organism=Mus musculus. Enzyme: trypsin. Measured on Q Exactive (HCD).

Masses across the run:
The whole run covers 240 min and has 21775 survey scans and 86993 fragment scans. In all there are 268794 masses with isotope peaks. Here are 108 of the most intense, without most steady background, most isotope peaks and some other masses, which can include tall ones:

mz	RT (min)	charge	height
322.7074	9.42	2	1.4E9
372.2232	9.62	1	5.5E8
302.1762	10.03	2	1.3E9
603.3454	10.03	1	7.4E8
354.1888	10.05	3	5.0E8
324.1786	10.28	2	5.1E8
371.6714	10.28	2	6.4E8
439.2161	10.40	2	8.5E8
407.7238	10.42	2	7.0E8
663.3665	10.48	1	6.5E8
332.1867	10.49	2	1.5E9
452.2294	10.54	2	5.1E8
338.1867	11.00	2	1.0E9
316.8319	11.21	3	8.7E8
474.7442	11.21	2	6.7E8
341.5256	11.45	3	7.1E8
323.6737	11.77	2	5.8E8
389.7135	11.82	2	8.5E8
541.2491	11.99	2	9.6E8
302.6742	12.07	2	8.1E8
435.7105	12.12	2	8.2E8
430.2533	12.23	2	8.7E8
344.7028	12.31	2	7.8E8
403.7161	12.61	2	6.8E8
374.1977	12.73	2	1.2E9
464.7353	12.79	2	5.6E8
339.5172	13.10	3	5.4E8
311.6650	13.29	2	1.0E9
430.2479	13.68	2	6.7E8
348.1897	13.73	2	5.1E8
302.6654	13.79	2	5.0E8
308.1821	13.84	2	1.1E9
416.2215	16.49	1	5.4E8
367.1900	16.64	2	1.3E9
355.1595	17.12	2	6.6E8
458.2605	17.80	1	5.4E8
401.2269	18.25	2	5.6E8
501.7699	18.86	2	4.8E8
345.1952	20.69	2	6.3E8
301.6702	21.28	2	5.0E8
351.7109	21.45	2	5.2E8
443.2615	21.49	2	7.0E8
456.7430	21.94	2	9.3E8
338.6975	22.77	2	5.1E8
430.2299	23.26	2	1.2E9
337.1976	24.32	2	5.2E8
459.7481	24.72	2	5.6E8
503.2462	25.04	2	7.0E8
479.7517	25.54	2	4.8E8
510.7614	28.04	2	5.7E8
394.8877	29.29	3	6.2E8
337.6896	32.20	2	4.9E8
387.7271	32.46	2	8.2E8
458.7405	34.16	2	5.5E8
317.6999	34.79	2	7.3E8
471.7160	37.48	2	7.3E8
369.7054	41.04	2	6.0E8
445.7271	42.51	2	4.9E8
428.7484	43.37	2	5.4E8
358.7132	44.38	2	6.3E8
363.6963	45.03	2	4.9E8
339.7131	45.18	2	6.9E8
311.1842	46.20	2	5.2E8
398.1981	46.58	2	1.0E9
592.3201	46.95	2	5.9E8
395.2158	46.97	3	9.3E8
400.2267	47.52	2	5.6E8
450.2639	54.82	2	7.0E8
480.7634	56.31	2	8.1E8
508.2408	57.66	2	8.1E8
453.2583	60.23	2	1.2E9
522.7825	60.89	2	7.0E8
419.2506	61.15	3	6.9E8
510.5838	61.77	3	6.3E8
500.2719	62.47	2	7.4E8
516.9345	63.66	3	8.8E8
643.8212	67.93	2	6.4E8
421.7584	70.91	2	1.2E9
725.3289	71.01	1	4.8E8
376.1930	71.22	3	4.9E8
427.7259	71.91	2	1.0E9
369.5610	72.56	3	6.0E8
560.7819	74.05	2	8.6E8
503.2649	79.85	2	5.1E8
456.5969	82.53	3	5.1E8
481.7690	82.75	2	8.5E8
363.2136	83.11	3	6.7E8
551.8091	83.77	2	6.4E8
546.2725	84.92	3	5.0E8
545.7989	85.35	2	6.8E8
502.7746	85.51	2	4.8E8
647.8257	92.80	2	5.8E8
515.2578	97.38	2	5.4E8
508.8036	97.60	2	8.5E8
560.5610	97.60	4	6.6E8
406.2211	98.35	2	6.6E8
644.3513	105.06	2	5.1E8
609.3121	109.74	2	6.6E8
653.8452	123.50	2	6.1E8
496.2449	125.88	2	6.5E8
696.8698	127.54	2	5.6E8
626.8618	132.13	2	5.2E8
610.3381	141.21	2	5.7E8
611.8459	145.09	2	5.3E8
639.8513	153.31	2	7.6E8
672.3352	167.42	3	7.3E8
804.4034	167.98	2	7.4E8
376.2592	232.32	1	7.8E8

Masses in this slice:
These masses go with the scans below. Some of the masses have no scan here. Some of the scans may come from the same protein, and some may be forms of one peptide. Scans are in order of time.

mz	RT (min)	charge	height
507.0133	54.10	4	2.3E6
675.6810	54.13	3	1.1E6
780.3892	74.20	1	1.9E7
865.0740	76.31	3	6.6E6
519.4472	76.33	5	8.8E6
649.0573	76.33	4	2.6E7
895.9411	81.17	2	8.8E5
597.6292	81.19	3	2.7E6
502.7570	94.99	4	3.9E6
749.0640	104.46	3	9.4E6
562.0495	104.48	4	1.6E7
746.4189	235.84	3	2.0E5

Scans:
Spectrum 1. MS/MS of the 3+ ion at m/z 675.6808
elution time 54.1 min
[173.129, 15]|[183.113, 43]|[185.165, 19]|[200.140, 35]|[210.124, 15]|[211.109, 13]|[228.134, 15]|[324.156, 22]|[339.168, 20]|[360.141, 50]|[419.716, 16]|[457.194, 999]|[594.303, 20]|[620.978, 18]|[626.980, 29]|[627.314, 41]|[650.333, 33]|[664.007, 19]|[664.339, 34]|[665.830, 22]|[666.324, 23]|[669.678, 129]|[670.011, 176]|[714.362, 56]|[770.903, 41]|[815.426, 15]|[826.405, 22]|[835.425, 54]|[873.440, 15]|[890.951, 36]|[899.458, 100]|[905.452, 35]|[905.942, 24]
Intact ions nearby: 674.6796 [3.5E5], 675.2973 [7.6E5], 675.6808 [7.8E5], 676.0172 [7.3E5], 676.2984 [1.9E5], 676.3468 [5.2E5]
What each peak is:
mz,ion
650.333,y11^2
714.362,y12^2 +Q
770.903,y13^2 +I
835.425,y14^2 +E
899.458,y15^2 +Q
228.134,b2 +QV
210.124,b2-H2O
211.109,b2-NH3
339.168,b3-NH3
873.440,b15-H2O^2
200.140,a2
669.678,precursor-H2O^3
670.011,precursor-NH3^3
Proposed peptide: QVQEIQSHMGRLERADK
How sure: high

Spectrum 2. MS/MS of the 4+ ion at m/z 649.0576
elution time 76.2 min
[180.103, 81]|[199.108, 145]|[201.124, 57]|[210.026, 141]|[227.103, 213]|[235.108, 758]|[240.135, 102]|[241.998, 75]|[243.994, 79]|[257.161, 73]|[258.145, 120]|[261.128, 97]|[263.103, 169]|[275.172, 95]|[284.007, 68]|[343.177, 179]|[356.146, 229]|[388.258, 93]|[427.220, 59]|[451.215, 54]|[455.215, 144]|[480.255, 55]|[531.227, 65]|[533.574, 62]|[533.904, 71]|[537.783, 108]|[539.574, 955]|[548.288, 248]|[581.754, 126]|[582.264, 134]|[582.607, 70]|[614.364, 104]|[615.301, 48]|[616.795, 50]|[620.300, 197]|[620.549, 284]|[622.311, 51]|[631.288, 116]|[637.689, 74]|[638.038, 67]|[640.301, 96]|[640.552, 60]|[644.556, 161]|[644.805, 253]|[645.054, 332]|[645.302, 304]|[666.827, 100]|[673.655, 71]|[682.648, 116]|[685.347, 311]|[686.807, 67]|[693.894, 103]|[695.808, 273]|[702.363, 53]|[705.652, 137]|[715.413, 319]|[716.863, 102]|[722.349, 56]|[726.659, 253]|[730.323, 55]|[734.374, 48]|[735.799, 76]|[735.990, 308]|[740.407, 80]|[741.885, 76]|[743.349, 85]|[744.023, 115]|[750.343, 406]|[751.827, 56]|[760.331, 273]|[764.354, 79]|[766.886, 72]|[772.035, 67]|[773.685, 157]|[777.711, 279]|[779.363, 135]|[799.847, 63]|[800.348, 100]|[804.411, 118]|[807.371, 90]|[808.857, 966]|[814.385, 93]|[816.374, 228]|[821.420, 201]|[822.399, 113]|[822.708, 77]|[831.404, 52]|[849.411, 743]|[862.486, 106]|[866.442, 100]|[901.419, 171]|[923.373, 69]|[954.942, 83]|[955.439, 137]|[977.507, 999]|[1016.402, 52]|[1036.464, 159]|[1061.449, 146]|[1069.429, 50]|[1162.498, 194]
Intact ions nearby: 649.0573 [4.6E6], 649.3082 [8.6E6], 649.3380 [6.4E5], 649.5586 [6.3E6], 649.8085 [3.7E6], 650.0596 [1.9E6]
What each peak is:
mz,ion
275.172,y2 +QK
388.258,y3 +L
548.288,y4 +C(+57.02)
685.347,y5 +H
343.177,y5^2
814.385,y6 +E
901.419,y7 +S
451.215,y7^2
1061.449,y8 +C(+57.02)
531.227,y8^2
1162.498,y9 +T
581.754,y9^2
631.288,y10^2 +V
695.808,y11^2 +E
760.331,y12^2 +E
808.857,y13^2 +P
539.574,y13^3
615.301,y15^3 +VK
744.023,y18^3 +TRE
777.711,y19^3 +T
620.300,y20^4 +F
263.103,b2 +DF
750.343,b6
849.411,b7 +V
977.507,b8 +K
537.783,b9^2 +P
666.827,b11^2 +EE
766.886,b13^2 +VT
954.942,b16^2 +C(+57.02)SE
682.648,b17^3 +H
735.990,b18^3 +C(+57.02)
773.685,b19^3 +L
816.374,b20^3 +Q
257.161,y2-H2O
258.145,y2-NH3
686.807,y11-H2O^2
799.847,y13-H2O^2
800.348,y13-NH3^2
831.404,b7-H2O
480.255,b8-H2O^2
235.108,a2
722.349,a6
821.420,a7
644.556,precursor-H2O^4
644.805,precursor-NH3^4
199.108,int(PE-CO)
201.124,int(VT)
227.103,int(PE)
356.146,int(PEE)
455.215,int(PEEV)
620.549,y20^4 isotope
645.054,precursor-NH3^4 isotope
645.302,precursor-NH3^4 2nd isotope
955.439,b16^2 isotope
Proposed peptide: DFTTREVKPEEVTC(+57.02)SEHC(+57.02)LQK
How sure: very high

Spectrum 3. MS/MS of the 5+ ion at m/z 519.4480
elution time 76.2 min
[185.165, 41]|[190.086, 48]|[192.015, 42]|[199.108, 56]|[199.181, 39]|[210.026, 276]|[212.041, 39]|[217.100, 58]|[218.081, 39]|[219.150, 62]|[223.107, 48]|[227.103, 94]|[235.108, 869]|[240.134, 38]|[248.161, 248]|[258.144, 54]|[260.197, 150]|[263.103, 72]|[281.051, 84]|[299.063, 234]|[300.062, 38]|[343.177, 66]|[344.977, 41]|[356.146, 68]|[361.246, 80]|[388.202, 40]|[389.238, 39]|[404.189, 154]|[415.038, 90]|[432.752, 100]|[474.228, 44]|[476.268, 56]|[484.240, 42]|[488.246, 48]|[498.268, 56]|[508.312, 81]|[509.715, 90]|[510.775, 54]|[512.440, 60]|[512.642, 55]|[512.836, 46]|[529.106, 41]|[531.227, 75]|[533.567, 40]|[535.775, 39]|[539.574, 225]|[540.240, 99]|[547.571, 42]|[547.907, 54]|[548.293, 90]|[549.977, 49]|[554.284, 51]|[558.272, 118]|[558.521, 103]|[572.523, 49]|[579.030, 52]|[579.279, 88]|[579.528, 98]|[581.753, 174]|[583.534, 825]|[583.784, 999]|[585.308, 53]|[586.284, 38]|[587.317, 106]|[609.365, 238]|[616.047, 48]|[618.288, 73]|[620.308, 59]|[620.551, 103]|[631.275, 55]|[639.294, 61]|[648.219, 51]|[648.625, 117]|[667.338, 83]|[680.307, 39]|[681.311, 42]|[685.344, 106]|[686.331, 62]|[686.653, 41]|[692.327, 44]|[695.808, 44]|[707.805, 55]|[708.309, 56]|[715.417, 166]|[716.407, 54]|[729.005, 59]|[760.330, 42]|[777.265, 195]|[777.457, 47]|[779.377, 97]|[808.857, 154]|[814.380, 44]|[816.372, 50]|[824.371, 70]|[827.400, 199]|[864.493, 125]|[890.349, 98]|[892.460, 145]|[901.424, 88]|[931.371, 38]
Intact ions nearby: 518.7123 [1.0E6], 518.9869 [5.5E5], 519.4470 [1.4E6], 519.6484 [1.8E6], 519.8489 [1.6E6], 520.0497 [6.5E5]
Same neutral mass as scan 2, in a different charge state and at about the same time. The peaks in common include that scan's y6, y7, y8^2, y9^2, y11^2, y12^2, y13^2 and y13^3.
What each peak is:
mz,ion
548.293,y4
685.344,y5 +H
343.177,y5^2
814.380,y6 +E
901.424,y7 +S
531.227,y8^2 +C(+57.02)
581.753,y9^2 +T
695.808,y11^2 +EV
760.330,y12^2 +E
808.857,y13^2 +P
539.574,y13^3
263.103,b2 +DF
816.372,b20^3
258.144,y2-NH3
235.108,a2
356.146,int(PEE)
484.240,int(KPEE)
488.246,int(TTRE)
Proposed peptide: DFTTREVKPEEVTC(+57.02)SEHC(+57.02)LQK
How sure: very high

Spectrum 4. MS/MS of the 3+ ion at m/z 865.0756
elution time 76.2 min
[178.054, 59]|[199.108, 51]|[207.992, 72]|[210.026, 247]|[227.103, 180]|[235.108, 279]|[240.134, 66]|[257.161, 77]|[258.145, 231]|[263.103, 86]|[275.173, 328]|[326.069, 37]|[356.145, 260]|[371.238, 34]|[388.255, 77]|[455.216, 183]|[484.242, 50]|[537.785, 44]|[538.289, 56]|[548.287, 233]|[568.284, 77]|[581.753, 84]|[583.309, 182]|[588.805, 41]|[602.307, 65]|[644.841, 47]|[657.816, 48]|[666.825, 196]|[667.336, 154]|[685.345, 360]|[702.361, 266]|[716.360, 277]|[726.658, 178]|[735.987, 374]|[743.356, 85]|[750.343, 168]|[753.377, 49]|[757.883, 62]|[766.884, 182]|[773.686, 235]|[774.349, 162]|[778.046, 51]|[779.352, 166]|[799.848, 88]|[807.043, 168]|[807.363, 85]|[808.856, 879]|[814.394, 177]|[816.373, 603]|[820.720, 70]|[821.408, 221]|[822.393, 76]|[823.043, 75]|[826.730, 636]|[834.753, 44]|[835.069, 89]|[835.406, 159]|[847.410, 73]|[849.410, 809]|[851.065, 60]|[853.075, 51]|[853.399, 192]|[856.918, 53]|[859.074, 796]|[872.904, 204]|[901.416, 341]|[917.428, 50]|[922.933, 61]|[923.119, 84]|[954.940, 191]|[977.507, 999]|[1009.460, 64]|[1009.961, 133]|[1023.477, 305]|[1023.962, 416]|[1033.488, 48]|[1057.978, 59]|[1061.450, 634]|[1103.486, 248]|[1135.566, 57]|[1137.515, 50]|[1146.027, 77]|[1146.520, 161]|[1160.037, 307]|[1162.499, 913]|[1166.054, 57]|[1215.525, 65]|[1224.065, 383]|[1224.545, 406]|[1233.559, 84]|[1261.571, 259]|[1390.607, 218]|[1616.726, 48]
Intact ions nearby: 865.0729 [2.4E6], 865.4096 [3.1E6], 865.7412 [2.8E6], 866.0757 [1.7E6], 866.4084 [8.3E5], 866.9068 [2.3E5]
Same neutral mass as scan 3, in a different charge state and at about the same time. Shared peaks include that scan's b2, y4, y5, y6, y7, y9^2 and y13^2.
What each peak is:
mz,ion
275.173,y2 +QK
388.255,y3 +L
548.287,y4 +C(+57.02)
685.345,y5 +H
814.394,y6 +E
901.416,y7 +S
1061.450,y8 +C(+57.02)
1162.499,y9 +T
581.753,y9^2
1261.571,y10 +V
1390.607,y11 +E
1616.726,y13 +PE
808.856,y13^2
872.904,y14^2 +K
1166.054,y19^2
826.730,y20^3 +F
263.103,b2 +DF
750.343,b6
849.410,b7 +V
977.507,b8 +K
537.785,b9^2 +P
602.307,b10^2 +E
666.825,b11^2 +E
716.360,b12^2 +V
766.884,b13^2 +T
954.940,b16^2 +C(+57.02)SE
1023.477,b17^2 +H
1103.486,b18^2 +C(+57.02)
1160.037,b19^2 +L
1224.065,b20^2 +Q
257.161,y2-H2O
258.145,y2-NH3
799.848,y13-H2O^2
657.816,b11-H2O^2
757.883,b13-H2O^2
1215.525,b20-NH3^2
235.108,a2
859.074,precursor-H2O^3
199.108,int(PE-CO)
227.103,int(PE)
356.145,int(PEE)
455.216,int(PEEV)
484.242,int(KPEE)
538.289,b9^2 isotope
Proposed peptide: DFTTREVKPEEVTC(+57.02)SEHC(+57.02)LQK
How sure: very high

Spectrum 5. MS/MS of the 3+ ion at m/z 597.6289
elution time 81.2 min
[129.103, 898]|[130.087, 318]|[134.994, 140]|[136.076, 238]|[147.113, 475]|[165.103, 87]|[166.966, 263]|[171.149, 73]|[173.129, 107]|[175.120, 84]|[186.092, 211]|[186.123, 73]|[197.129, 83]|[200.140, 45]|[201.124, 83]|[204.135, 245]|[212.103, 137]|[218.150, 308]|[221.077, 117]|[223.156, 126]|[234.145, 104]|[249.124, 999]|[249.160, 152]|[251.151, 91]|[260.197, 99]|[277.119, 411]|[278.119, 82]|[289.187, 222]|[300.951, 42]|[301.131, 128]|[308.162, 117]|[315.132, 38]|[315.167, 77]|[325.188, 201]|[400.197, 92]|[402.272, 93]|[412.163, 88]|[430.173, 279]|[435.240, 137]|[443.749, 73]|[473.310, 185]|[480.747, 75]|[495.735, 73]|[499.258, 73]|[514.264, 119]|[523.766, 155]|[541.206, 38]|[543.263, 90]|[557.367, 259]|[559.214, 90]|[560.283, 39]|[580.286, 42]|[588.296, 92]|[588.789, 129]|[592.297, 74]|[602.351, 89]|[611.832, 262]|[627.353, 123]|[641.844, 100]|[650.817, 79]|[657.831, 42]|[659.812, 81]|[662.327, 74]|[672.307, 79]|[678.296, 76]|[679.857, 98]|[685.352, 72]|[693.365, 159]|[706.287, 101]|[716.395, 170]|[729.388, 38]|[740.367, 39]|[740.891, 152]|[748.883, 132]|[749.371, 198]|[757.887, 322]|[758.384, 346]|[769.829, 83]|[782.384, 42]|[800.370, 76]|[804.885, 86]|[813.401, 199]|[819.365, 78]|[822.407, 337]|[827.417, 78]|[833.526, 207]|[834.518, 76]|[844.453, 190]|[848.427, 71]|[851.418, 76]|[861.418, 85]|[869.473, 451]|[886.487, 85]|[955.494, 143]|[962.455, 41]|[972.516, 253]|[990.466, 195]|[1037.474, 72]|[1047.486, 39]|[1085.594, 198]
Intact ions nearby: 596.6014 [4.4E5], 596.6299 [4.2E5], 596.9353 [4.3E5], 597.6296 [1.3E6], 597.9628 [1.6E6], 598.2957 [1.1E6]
What each peak is:
mz,ion
147.113,y1 +K
218.150,y2 +A
289.187,y3 +A
402.272,y4 +L
473.310,y5 +A
602.351,y6 +E
716.395,y7 +N
844.453,y8 +Q
972.516,y9 +Q
1085.594,y10 +I
611.832,y11^2 +H
693.365,y12^2 +Y
757.887,y13^2 +E
822.407,y14^2 +Q(+0.98)
277.119,b2 +FQ(+0.98)
706.287,b5 +EYH
819.365,b6 +I
129.103,y1-H2O
130.087,y1-NH3
200.140,y2-H2O
201.124,y2-NH3
955.494,y9-NH3
748.883,y13-H2O^2
749.371,y13-NH3^2
813.401,y14-H2O^2
249.124,a2
223.156,int(HI-CO)
251.151,int(HI)
301.131,int(YH)
315.132,int(NEA)
412.163,int(EYH-H2O)
430.173,int(EYH)
559.214,int(Q(+0.98)EYH)
136.076,immonium Y
758.384,y13^2 isotope
Proposed peptide: FQ(+0.98)EYHIQQNEALAAK
How sure: very high

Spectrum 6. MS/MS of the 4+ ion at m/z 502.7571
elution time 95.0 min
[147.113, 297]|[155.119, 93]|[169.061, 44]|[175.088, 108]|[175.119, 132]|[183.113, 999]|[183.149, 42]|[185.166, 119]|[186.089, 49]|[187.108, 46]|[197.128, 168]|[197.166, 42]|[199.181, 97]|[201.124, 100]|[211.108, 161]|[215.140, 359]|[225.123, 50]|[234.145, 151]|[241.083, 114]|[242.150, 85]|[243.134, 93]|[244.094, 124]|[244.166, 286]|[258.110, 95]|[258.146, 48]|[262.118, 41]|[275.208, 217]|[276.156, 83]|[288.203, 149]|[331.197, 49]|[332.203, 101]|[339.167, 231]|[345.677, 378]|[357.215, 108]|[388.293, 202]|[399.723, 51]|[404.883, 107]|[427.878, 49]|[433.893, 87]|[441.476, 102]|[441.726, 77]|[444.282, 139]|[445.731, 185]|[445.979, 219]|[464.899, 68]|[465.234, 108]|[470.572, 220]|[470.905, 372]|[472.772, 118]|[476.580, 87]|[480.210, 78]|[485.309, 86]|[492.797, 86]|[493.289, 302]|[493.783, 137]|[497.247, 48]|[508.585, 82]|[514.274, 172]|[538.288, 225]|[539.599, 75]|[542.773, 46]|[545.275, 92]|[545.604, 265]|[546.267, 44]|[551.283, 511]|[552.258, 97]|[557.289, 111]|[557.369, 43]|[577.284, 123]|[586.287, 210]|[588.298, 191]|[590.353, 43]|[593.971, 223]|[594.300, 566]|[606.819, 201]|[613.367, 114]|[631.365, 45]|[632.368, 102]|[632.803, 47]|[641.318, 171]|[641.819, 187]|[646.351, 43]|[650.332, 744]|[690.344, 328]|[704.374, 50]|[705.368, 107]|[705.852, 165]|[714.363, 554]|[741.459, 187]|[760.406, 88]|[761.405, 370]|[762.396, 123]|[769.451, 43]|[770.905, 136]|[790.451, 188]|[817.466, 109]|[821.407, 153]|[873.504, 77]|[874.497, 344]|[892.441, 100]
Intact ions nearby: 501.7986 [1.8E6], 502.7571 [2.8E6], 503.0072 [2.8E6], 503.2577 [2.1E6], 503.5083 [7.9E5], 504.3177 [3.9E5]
Against scan 1, the neutral mass is about 17.02 Da lighter. The peaks in common include that scan's y11^2, y12^2 and y13^2. Shifted by that mass: that scan's b2 to 211.108.
What each peak is:
mz,ion
147.113,y1 +K
472.772,y8^2
538.288,y9^2 +M
606.819,y10^2 +H
404.883,y10^3
650.332,y11^2 +S
433.893,y11^3
714.363,y12^2 +Q
476.580,y12^3
770.905,y13^2 +I
514.274,y13^3
557.289,y14^3 +E
211.108,b2 +(-17.03)-QV
339.167,b3 +Q
641.819,y11-NH3^2
705.368,y12-H2O^2
705.852,y12-NH3^2
762.396,y13-NH3^2
552.258,b10-H2O^2
183.113,a2
Proposed peptide: (-17.03)-QVQEIQSHMGRLERADK
How sure: very high

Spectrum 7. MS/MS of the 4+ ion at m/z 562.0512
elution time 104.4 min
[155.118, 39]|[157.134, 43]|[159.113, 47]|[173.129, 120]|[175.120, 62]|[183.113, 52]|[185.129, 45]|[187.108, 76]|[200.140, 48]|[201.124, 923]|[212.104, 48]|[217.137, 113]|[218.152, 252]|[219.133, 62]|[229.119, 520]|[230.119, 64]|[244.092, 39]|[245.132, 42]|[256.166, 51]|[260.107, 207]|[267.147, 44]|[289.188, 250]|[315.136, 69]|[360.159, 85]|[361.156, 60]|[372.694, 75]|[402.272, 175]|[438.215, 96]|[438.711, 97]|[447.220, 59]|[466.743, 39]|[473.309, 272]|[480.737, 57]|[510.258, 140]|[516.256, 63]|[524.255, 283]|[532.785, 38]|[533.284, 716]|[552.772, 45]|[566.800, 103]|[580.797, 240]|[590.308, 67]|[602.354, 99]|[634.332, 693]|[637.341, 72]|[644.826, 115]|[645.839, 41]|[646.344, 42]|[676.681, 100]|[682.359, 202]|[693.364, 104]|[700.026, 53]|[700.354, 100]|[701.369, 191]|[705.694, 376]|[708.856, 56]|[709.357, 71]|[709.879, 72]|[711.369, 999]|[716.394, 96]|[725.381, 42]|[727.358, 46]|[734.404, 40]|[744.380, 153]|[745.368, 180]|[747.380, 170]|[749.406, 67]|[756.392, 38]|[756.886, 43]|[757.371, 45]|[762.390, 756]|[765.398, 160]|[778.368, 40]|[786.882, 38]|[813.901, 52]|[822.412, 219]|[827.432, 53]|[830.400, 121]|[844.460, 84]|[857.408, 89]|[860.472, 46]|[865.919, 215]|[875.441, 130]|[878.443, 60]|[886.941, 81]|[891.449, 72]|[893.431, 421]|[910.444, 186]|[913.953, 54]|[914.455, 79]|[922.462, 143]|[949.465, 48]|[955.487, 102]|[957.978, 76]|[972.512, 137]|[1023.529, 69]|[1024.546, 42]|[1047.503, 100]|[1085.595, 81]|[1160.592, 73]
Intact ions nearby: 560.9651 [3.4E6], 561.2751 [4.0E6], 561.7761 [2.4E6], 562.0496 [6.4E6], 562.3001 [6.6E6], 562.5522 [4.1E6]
Against scan 5, this peptide measures about 454.31 Da heavier. The peaks in common include that scan's y4, y5, y6, y7, y8, y9, y10 and y12^2. Shifted by that mass: that scan's b5 to 1160.592 (b9 here).
What each peak is:
mz,ion
218.152,y2 +AK
289.188,y3 +A
402.272,y4 +L
473.309,y5 +A
602.354,y6 +E
716.394,y7 +N
844.460,y8 +Q
972.512,y9 +Q
1085.595,y10 +I
693.364,y12^2 +YH
682.359,y17^3
711.369,y18^3 +S
201.124,b2 +IS
860.472,b7
1023.529,b8 +Y
1160.592,b9 +H
580.797,b9^2
637.341,b10^2 +I
701.369,b11^2 +Q
765.398,b12^2 +Q
822.412,b13^2 +N
886.941,b14^2 +E
922.462,b15^2 +A
676.681,b17^3 +LA
200.140,y2-H2O
827.432,y8-NH3
955.487,y9-NH3
183.113,b2-H2O
756.392,b12-H2O^2
756.886,b12-NH3^2
813.901,b13-NH3^2
913.953,b15-NH3^2
173.129,a2
157.134,int(AL-CO)
159.113,int(SV-CO)
185.129,int(AL)
187.108,int(SV)
244.092,int(NE)
256.166,int(ALA)
914.455,b15-NH3^2 isotope
Proposed peptide: ISVRFQEYHIQQNEALAAK
How sure: very high

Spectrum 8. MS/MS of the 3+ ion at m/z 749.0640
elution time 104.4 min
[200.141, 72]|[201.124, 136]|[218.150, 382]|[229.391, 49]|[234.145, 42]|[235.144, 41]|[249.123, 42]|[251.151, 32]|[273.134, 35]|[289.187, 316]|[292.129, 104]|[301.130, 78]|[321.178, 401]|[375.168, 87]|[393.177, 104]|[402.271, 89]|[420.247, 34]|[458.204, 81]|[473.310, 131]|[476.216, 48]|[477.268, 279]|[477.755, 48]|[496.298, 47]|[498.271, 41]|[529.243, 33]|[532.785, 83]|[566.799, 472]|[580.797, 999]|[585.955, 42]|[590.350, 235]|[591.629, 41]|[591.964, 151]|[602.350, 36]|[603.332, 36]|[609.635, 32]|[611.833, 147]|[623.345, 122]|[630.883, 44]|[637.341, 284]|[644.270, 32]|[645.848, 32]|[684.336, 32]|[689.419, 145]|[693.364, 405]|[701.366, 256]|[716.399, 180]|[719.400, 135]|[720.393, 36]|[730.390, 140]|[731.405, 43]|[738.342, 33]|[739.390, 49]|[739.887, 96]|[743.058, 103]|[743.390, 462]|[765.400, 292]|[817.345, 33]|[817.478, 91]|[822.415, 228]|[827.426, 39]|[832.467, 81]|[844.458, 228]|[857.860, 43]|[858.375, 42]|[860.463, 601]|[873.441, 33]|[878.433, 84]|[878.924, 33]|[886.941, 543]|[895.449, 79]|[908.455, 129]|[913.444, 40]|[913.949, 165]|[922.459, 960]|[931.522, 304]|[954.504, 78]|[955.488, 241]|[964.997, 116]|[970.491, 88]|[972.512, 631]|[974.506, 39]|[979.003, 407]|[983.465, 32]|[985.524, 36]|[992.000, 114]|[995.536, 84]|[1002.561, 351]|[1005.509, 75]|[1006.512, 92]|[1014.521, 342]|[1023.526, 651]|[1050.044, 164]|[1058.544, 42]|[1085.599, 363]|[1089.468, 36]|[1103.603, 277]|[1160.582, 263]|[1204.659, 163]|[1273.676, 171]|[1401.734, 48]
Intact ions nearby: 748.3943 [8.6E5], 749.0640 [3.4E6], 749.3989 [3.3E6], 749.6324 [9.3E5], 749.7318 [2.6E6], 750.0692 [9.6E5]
The same neutral mass as scan 7, in a different charge state and at about the same time. The peaks in common include scan 7's y4, y5, y6, y7, y8, y9, y10 and y12^2.
What each peak is:
mz,ion
218.150,y2 +AK
289.187,y3 +A
402.271,y4 +L
473.310,y5 +A
602.350,y6 +E
716.399,y7 +N
844.458,y8 +Q
972.512,y9 +Q
1085.599,y10 +I
611.833,y11^2 +H
693.364,y12^2 +Y
895.449,y15^2 +FQE
201.124,b2 +IS
860.463,b7
1023.526,b8 +Y
1160.582,b9 +H
580.797,b9^2
1273.676,b10 +I
637.341,b10^2
1401.734,b11 +Q
701.366,b11^2
765.400,b12^2 +Q
822.415,b13^2 +N
886.941,b14^2 +E
922.459,b15^2 +A
979.003,b16^2 +L
1014.521,b17^2 +A
1050.044,b18^2 +A
200.141,y2-H2O
827.426,y8-NH3
954.504,y9-H2O
955.488,y9-NH3
477.755,y9-H2O^2
1204.659,y11-H2O
964.997,y16-NH3^2
1005.509,b8-H2O
1006.512,b8-NH3
878.433,b14-NH3^2
913.444,b15-H2O^2
913.949,b15-NH3^2
970.491,b16-NH3^2
832.467,a7
995.536,a8
743.058,precursor-H2O^3
743.390,precursor-NH3^3
251.151,int(HI)
273.134,int(YH-CO)
301.130,int(YH)
Proposed peptide: ISVRFQEYHIQQNEALAAK
How sure: very high
Further peaks fit a co-eluting peptide: SGFTTANQVLGVSSK, 2+, precursor 748.39. Ions: y2 234.145, b3 292.129, y3 321.178, b4 393.177, y4 420.247, y5 477.268, y6 590.350, y7 689.419, y8 817.478, y9 931.522, y10 1002.561, y11 1103.603

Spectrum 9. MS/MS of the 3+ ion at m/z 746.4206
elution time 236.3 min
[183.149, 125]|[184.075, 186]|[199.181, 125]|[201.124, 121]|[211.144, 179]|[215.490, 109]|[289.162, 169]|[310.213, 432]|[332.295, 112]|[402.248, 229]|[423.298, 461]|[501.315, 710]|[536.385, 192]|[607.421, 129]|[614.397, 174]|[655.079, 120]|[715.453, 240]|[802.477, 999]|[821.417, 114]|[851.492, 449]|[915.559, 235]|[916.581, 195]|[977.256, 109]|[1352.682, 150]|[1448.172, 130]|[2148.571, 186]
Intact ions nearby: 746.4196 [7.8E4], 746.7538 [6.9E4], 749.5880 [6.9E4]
What each peak is: none made
Proposed peptide: no confident match

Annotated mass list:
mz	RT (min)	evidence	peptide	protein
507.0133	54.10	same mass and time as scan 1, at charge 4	QVQEIQSHMGRLERADK	Gosr2
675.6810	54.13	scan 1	QVQEIQSHMGRLERADK	Gosr2
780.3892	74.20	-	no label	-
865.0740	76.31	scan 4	DFTTREVKPEEVTC(+57.02)SEHC(+57.02)LQK	Timm9
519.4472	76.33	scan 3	DFTTREVKPEEVTC(+57.02)SEHC(+57.02)LQK	Timm9
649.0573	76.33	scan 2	DFTTREVKPEEVTC(+57.02)SEHC(+57.02)LQK	Timm9
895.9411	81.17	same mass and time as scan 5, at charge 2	FQ(+0.98)EYHIQQNEALAAK	Timm9
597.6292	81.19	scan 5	FQ(+0.98)EYHIQQNEALAAK	Timm9
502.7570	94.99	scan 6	(-17.03)-QVQEIQSHMGRLERADK	Gosr2
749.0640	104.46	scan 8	ISVRFQEYHIQQNEALAAK	Timm9
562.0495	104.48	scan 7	ISVRFQEYHIQQNEALAAK	Timm9
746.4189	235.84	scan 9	no label	-

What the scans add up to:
- Scans 2, 3, 4, 5, 7 and 8: 3 peptides of Mitochondrial import inner membrane translocase subunit Tim9 (Timm9, Q9WV98). These scans cover residues 35-55 and 63-81 of its 89 residues.